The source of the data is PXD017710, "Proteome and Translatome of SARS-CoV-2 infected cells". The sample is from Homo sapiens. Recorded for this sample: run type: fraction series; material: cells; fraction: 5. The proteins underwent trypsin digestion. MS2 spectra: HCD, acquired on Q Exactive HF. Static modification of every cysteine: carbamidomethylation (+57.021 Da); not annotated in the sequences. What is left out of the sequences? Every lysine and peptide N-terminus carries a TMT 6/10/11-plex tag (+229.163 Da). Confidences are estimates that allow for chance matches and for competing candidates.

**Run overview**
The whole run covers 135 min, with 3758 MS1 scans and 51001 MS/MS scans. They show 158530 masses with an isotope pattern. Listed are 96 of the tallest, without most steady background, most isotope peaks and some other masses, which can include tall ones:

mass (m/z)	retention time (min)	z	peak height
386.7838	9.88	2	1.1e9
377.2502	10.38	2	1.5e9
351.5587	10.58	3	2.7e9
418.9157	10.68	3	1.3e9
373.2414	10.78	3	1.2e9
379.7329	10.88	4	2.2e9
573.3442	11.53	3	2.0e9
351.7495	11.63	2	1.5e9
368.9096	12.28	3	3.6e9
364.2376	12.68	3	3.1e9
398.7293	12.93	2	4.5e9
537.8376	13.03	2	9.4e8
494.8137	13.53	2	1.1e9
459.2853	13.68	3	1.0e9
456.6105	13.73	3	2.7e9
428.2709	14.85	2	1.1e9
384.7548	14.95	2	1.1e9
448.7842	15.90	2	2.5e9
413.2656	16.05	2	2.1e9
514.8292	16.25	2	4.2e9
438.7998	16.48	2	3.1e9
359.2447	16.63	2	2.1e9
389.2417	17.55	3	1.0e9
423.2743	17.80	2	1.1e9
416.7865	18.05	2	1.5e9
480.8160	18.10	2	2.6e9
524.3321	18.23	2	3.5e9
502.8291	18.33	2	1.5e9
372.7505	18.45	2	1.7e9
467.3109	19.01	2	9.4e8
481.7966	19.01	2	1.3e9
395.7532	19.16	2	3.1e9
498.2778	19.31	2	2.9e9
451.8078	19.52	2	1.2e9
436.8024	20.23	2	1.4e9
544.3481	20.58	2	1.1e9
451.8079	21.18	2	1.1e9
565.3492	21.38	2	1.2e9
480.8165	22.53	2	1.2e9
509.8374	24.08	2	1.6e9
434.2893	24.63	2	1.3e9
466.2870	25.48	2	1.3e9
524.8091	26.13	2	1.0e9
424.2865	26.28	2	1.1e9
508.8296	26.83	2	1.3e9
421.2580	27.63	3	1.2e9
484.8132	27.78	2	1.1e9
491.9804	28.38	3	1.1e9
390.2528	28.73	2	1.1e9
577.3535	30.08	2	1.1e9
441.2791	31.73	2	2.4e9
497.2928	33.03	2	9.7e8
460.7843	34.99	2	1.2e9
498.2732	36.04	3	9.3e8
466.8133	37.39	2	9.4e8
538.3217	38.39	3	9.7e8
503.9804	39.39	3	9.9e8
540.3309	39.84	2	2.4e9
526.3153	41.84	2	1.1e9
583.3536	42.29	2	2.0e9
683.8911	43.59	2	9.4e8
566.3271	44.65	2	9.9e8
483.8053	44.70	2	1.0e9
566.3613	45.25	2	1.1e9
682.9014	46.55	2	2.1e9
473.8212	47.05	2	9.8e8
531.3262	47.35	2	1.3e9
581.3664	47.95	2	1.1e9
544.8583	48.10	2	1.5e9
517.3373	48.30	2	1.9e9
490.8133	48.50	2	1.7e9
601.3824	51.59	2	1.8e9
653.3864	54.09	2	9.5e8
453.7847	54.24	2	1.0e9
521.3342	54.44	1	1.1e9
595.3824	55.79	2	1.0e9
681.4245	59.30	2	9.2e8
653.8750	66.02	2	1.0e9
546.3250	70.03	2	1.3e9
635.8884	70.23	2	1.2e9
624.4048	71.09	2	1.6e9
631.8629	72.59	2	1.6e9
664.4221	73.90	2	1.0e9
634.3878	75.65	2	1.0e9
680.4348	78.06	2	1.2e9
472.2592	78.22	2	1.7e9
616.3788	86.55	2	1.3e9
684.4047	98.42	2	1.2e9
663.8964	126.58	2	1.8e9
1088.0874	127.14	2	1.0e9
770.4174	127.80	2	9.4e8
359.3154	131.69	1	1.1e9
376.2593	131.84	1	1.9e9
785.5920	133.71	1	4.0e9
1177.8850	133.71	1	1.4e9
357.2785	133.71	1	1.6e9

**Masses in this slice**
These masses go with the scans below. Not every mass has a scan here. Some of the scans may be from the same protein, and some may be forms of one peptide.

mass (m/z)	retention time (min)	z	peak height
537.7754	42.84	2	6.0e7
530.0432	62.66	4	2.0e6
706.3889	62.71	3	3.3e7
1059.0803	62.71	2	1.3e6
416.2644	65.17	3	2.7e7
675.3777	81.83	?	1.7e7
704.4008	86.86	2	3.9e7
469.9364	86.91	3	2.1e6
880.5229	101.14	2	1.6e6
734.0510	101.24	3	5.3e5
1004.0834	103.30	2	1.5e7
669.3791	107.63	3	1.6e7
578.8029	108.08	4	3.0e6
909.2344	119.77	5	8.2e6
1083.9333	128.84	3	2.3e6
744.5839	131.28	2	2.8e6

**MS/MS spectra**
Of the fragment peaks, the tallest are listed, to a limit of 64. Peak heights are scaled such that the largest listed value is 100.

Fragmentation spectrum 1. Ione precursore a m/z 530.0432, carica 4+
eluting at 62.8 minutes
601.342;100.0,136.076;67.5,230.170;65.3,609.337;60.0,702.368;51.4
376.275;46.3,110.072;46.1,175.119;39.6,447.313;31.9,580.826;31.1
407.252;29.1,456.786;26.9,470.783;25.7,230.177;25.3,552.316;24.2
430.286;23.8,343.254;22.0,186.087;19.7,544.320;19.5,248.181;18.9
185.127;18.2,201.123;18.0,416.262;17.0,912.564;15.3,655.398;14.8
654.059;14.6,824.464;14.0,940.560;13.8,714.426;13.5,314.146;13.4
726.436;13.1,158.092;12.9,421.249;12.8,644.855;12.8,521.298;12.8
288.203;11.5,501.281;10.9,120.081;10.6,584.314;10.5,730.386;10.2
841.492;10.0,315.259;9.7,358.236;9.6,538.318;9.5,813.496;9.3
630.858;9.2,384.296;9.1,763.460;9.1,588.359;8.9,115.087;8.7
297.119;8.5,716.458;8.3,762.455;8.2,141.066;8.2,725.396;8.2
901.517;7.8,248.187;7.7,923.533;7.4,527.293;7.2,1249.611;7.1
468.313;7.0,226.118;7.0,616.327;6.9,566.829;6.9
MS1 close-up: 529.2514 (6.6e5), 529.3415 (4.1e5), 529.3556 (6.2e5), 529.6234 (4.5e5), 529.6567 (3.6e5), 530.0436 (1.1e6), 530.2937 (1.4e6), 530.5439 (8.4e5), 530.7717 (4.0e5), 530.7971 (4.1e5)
Peptide: VRPCVVYGGADIGQQIR
Match probability: 99%
Also possible: -
Annotated peaks: immonium Y = 136.076; y1-NH3 = 158.092; y1 = 175.119; internal GQ = 186.087; intact tag = 230.170; y2 = 288.203; internal GQQ = 314.146; y3 = 416.262; b5++ = 421.249; b2-NH3 = 468.313; b6++ = 470.783; y4-NH3 = 527.293; y4 = 544.320; b7++ = 552.316; b8++ = 580.826; y5-NH3 = 584.314; y5 = 601.342; b9++ = 609.337; b10++ = 644.855; b11++ = 702.368; y6 = 714.426; b4-NH3 = 725.396; a5 = 813.496; b5-NH3 = 824.464; b5 = 841.492; a6 = 912.564; b6-NH3 = 923.533; b6 = 940.560

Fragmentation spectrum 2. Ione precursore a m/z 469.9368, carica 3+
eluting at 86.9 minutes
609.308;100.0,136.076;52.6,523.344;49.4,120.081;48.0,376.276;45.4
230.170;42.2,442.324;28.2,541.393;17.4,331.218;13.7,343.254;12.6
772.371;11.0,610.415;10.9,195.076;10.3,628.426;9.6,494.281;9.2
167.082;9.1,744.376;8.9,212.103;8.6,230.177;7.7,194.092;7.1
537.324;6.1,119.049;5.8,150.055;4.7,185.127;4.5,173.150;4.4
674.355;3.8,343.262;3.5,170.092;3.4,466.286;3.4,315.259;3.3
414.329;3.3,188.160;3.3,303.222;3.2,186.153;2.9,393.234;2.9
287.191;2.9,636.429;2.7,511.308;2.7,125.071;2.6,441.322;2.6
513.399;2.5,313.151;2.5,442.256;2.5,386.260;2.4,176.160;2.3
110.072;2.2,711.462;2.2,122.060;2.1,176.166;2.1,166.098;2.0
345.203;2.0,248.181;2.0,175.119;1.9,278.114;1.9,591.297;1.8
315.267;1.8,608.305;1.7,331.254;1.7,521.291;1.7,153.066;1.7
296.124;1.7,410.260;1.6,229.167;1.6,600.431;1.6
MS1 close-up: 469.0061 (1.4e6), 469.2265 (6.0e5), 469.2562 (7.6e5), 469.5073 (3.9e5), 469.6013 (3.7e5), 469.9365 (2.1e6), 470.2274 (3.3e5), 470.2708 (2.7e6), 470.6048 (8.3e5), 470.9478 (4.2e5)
Peptide: TYDYLFK
Match probability: 98%
Also possible: -
Annotated peaks: immonium F = 120.081; immonium Y = 136.076; intact tag = 230.170; a1 = 303.222; b1 = 331.218; y1 = 376.276; a2 = 466.286; b2 = 494.281; y2 = 523.344; b3-H2O = 591.297; b3 = 609.308; y3 = 636.429; a4 = 744.376; b4 = 772.371

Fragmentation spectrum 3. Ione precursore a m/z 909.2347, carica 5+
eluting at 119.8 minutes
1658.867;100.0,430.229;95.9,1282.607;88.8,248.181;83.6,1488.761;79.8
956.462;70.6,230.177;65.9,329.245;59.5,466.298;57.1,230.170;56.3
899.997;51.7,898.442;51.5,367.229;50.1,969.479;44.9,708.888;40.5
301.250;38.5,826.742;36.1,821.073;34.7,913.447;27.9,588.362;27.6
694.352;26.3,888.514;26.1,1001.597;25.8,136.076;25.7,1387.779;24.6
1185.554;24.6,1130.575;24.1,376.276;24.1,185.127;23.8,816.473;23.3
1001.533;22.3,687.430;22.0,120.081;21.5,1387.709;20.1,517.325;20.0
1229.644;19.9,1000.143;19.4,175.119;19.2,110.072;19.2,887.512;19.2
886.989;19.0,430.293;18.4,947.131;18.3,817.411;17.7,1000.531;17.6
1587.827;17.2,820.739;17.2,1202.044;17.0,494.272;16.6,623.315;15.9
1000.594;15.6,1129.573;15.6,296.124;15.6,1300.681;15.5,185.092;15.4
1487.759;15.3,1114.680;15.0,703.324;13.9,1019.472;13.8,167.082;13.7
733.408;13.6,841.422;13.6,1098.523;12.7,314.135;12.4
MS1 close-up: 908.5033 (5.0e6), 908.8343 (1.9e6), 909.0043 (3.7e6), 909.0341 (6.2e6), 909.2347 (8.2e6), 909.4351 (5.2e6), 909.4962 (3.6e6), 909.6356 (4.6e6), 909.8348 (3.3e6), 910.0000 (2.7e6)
Peptide: no peptide assigned

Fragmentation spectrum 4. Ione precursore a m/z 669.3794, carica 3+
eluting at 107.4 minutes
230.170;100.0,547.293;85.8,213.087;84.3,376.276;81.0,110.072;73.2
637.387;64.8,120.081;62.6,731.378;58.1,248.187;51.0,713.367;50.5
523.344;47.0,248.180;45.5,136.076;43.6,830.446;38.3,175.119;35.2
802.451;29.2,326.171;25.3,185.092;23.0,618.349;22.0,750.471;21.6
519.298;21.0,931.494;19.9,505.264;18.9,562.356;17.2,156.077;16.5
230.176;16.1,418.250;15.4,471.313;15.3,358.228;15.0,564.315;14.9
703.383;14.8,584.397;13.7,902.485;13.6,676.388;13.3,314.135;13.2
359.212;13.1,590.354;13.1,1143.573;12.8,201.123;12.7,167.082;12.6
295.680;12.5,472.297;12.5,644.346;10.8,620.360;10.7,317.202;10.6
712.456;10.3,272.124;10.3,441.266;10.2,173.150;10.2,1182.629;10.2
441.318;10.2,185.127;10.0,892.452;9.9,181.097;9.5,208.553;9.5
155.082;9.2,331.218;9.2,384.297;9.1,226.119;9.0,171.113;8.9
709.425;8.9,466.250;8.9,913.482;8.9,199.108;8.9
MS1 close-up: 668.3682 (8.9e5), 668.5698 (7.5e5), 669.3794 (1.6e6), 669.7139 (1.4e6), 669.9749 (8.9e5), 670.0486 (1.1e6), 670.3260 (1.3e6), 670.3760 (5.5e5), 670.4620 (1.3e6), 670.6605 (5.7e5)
Peptide: STEPSVTPDLLNFK
Match probability: 99%
Also possible: -
Annotated peaks: immonium F = 120.081; intact tag = 230.170; internal EPS = 314.135; b1 = 317.202; internal PDL = 326.171; y1 = 376.276; b2 = 418.250; a3 = 519.298; y2 = 523.344; b3 = 547.293; y3-NH3 = 620.360; y3 = 637.387; b4 = 644.346; a5 = 703.383; b5-H2O = 713.367; b5 = 731.378; y4 = 750.471; a6 = 802.451; b6 = 830.446; b7-H2O = 913.482; b7 = 931.494; b9 = 1143.573

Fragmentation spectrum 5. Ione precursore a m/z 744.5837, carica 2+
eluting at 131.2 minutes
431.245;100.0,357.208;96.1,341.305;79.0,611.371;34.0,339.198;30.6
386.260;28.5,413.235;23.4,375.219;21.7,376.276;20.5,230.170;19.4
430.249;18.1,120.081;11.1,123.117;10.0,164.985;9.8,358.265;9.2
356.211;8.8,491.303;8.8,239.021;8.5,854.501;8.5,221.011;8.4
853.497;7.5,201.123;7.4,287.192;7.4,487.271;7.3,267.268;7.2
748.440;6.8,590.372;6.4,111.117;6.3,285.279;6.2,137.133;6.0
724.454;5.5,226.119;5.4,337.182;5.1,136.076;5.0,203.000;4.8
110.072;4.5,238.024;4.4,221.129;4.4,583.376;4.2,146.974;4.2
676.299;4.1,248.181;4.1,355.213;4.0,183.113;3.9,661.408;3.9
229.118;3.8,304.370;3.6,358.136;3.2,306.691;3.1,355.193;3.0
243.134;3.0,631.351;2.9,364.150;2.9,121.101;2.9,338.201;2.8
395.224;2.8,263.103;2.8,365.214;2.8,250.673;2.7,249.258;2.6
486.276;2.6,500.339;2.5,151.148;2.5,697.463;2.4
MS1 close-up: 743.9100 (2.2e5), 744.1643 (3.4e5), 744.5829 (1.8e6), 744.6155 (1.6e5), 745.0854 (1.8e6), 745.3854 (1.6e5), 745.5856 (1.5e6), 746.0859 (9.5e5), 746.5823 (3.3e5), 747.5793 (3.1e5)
Peptide: no reliable match

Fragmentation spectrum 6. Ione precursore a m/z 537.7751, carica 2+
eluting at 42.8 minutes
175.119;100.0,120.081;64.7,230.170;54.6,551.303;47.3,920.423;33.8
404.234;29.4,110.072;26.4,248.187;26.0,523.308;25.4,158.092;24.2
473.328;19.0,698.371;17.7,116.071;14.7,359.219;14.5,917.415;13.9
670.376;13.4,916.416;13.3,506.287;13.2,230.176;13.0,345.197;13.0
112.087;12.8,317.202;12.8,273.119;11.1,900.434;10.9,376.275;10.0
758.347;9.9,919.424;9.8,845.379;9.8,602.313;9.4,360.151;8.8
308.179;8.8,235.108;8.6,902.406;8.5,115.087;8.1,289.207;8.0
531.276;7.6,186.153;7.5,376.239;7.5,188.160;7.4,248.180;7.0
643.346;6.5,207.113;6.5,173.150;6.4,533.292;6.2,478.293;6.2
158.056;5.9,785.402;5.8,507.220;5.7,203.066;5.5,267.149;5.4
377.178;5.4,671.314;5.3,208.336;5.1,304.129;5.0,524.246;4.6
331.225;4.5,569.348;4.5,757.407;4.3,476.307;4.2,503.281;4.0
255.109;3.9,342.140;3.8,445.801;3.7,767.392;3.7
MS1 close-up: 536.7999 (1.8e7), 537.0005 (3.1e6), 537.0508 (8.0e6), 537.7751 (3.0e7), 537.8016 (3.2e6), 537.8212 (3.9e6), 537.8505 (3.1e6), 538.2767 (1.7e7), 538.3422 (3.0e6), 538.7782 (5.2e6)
Peptide: SSFFSDR
Match probability: 99%
Also possible: -
Annotated peaks: immonium R-NH3 = 112.087; immonium F = 120.081; y1-NH3 = 158.092; y1 = 175.119; internal SD = 203.066; internal SF-CO = 207.113; intact tag = 230.170; internal SF = 235.108; y2-NH3 = 273.119; a1 = 289.207; b1 = 317.202; y3-NH3 = 360.151; a2 = 376.239; y3 = 377.178; b2 = 404.234; y4-NH3 = 507.220; a3 = 523.308; y4 = 524.246; b3-H2O = 533.292; b3 = 551.303; a4 = 670.376; y5 = 671.314; b4 = 698.371; a5 = 757.407; y6 = 758.347; b5-H2O = 767.392; b5 = 785.402; b6 = 900.434

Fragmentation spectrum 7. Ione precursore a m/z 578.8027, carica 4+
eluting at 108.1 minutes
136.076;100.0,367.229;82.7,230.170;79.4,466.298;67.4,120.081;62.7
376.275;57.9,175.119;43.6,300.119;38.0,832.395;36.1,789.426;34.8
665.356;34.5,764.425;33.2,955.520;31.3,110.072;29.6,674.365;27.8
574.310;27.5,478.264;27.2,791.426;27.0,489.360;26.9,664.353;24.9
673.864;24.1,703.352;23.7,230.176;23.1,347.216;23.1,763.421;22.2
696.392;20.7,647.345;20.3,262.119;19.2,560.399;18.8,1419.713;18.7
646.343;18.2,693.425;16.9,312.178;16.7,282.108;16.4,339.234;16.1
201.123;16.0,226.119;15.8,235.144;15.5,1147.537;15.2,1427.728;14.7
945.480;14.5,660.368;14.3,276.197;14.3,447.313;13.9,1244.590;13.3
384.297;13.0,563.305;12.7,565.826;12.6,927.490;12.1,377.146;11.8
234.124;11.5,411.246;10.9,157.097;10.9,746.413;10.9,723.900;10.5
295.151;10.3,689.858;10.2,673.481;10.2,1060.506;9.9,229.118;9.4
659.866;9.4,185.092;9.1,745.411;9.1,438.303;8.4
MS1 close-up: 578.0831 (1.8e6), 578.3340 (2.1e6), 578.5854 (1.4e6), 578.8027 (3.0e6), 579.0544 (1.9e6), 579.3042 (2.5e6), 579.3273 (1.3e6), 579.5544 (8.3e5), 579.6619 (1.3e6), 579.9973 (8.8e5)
Peptide: HVINFDLPSDIEEYVHR
Match probability: 99%
Also possible: -
Annotated peaks: immonium H = 110.072; immonium F = 120.081; immonium Y = 136.076; internal PS-CO = 157.097; y1 = 175.119; internal PS = 185.092; internal DL-CO = 201.123; internal DL = 229.118; intact tag = 230.170; internal NF-CO = 234.124; internal NF = 262.119; internal PSD-H2O = 282.108; y2-NH3 = 295.151; internal PSD = 300.119; y2 = 312.178; a1 = 339.234; b4++ = 347.216; b1 = 367.229; internal NFD = 377.146; y3 = 411.246; a2 = 438.303; b2 = 466.298; b6++ = 478.264; y4 = 574.310; b4 = 693.425; y5 = 703.352; y6 = 832.395; y7 = 945.480; b6 = 955.520; y8 = 1060.506; y9 = 1147.537; y10 = 1244.590

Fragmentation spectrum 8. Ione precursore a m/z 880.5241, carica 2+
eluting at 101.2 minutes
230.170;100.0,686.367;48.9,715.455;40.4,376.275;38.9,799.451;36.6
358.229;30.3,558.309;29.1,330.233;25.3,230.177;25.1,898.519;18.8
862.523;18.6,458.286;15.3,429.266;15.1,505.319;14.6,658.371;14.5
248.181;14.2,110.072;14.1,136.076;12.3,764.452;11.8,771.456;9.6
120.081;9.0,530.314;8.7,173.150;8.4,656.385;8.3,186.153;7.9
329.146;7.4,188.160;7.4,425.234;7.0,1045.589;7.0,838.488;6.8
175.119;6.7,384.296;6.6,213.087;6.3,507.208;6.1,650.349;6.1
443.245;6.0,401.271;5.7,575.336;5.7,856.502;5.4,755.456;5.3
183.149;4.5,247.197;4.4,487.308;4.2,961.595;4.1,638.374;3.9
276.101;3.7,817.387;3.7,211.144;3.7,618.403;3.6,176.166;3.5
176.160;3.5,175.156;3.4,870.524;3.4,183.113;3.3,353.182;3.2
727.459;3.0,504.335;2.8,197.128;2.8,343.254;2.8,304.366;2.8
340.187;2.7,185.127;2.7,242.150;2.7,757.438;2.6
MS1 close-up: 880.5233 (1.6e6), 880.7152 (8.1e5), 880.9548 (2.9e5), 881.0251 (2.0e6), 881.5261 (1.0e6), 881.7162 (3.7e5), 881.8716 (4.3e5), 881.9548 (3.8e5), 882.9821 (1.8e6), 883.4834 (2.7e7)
Peptide: QAEQLVFPLEK
Match probability: 99%
Also possible: -
Annotated peaks: immonium F = 120.081; internal PL-CO = 183.149; internal PL = 211.144; intact tag = 230.170; internal QL = 242.150; internal AEQ = 329.146; a1 = 330.233; internal PLE = 340.187; b1 = 358.229; y1 = 376.275; a2 = 401.271; b2 = 429.266; y2-H2O = 487.308; y2 = 505.319; a3 = 530.314; b3 = 558.309; y3 = 618.403; a4 = 658.371; b4 = 686.367; y4 = 715.455; a5 = 771.456; b5 = 799.451; y5 = 862.523; a6 = 870.524; b6 = 898.519; y6 = 961.595; b7 = 1045.589

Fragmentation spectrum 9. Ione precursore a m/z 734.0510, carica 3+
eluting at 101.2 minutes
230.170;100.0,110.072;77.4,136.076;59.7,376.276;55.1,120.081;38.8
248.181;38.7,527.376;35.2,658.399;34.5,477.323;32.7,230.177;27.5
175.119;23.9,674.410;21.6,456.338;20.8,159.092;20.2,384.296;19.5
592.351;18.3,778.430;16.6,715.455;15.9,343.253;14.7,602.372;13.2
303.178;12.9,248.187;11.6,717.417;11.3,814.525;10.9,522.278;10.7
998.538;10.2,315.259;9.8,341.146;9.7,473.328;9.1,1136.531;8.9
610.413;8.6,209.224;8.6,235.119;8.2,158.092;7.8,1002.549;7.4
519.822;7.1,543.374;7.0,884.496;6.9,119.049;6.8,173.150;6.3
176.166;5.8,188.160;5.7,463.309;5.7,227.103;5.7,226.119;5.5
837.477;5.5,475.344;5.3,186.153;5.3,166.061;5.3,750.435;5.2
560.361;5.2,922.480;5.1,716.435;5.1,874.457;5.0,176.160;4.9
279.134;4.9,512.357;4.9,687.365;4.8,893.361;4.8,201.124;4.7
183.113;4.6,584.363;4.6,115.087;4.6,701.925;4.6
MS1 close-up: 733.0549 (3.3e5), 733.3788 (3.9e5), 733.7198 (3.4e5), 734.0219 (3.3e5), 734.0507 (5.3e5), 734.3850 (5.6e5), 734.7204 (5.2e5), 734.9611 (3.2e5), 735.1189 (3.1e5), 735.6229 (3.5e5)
Peptide: LIAM(ox)YNDGAEVWDTK
Match probability: 99%
Also possible: -
Annotated peaks: immonium Y = 136.076; immonium W = 159.092; intact tag = 230.170; a1 = 315.259; b1 = 343.253; y1 = 376.276; b2 = 456.338; y2 = 477.323; b3 = 527.376; y3 = 592.351; b4-CH4SO = 610.413; b4 = 674.410; y4 = 778.430; b5 = 837.477; b7-CH4SO = 1002.549
Likely interfering peptide: LASTLVHLGEYQAAVDGAR (3+, m/z 734.07): y1 = 175.119; y3 = 303.178; b4 = 602.372; b5 = 715.455; b6 = 814.525; y11 = 1136.531

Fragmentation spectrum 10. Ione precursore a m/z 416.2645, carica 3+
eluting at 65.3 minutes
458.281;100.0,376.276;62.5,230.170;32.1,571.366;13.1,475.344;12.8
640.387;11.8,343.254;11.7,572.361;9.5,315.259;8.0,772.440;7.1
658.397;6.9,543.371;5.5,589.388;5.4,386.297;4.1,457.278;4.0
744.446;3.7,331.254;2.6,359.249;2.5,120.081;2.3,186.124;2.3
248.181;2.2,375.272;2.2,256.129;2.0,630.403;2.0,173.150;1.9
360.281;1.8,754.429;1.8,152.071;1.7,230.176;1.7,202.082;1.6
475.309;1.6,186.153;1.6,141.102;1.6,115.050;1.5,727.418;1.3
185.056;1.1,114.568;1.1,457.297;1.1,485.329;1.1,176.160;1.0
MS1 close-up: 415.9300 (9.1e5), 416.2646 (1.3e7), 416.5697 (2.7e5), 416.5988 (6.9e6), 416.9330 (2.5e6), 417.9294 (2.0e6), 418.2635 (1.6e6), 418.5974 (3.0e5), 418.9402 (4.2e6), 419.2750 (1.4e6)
Peptide: LDISNVK
Match probability: 60%
Also possible: IDISNVK (confidence 40%)
The I/L forms fit the peaks equally well.
Annotated peaks for the leading candidate: internal SN = 202.082; intact tag = 230.170; a1 = 315.259; b1 = 343.254; y1-NH3 = 359.249; y1 = 376.276; b2 = 458.281; y2 = 475.344; a3 = 543.371; b3 = 571.366; y3-NH3 = 572.361; y3 = 589.388; a4 = 630.403; b4-H2O = 640.387; b4 = 658.397; a5 = 744.446; b5-H2O = 754.429; b5 = 772.440

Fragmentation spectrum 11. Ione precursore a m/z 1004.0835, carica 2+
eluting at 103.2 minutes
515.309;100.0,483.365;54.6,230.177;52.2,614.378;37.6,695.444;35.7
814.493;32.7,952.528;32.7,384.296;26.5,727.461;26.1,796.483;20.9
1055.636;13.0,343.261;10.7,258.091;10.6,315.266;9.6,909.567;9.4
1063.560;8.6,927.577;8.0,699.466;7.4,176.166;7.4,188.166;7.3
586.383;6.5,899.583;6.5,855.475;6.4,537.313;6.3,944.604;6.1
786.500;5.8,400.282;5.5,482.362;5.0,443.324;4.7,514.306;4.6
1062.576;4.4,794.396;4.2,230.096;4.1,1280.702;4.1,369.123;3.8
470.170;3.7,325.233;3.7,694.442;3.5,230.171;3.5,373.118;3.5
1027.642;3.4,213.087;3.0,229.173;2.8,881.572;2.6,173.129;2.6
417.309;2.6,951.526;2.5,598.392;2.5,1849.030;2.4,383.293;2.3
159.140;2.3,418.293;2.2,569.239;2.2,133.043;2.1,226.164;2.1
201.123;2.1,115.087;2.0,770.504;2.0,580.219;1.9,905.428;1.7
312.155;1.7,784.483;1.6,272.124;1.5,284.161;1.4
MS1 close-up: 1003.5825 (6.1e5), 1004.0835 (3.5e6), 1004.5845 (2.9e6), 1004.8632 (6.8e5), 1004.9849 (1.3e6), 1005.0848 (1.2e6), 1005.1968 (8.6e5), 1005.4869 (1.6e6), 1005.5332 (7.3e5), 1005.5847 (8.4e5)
Peptide: none found

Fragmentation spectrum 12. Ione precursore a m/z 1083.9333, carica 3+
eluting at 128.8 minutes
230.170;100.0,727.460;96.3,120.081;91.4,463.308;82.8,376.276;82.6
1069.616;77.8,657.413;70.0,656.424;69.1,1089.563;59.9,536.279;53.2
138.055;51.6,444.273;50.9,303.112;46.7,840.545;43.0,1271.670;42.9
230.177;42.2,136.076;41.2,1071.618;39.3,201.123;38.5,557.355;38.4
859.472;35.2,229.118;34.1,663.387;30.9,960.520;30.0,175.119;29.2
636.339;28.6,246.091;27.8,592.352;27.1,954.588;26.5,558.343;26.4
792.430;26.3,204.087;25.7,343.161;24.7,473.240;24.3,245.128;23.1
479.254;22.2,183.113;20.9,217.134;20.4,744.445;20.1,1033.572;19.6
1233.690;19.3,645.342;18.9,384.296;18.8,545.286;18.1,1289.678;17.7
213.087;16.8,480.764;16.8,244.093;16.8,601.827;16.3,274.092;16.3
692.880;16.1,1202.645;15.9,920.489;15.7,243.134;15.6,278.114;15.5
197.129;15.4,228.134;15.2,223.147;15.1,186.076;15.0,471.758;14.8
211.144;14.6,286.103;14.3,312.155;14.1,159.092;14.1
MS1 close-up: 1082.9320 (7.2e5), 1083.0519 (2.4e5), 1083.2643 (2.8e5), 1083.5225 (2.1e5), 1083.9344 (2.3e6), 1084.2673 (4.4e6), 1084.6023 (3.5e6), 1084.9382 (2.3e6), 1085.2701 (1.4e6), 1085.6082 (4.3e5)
Peptide: QTVVSDTELSIVESSVISLLQEAESK
Match probability: 99%
Also possible: -
Annotated peaks: intact tag = 230.170; y1 = 376.276; y2 = 463.308; b3 = 558.343; y3 = 592.352; b4 = 657.413; y4 = 663.387; b5 = 744.445; y5 = 792.430; b6 = 859.472; y6 = 920.489; b7 = 960.520; y7 = 1033.572; b8 = 1089.563; b9 = 1202.645; y9 = 1233.690; b10-H2O = 1271.670; b10 = 1289.678

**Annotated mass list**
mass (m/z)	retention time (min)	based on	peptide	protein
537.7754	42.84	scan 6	SSFFSDR	DDX3X
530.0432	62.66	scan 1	VRPCVVYGGADIGQQIR	DDX3X (or a close relative)
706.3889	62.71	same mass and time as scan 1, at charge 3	VRPCVVYGGADIGQQIR	DDX3X (or a close relative)
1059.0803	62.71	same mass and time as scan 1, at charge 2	VRPCVVYGGADIGQQIR	DDX3X (or a close relative)
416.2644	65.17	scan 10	LDISNVK (I or L uncertain)	DDX3X (or a close relative)
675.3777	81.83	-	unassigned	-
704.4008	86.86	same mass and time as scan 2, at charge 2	TYDYLFK	RAB8A (or a close relative)
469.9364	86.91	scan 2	TYDYLFK	RAB8A (or a close relative)
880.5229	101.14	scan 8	QAEQLVFPLEK	UTP14A
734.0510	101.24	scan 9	LIAM(ox)YNDGAEVWDTK	WDR11
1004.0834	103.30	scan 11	unassigned	-
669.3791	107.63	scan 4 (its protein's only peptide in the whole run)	STEPSVTPDLLNFK	MPRIP (rests on one peptide)
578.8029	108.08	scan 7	HVINFDLPSDIEEYVHR	DDX3X (or a close relative)
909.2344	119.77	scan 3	unassigned	-
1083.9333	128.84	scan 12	QTVVSDTELSIVESSVISLLQEAESK	WDR11
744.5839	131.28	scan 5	unassigned	-

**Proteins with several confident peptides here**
- Scans 1, 6, 7 and 10: 4 peptides of ATP-dependent RNA helicase DDX3X (DDX3X, O00571). These scans cover residues 82-88, 295-311 and 505-528 of its 662 residues. 3 of the peptides could also come from a close relative.
- Scans 9 and 12: 2 peptides of WD repeat-containing protein 11 (WDR11, Q9BZH6). These scans cover residues 641-666 and 766-780 of its 1224 residues.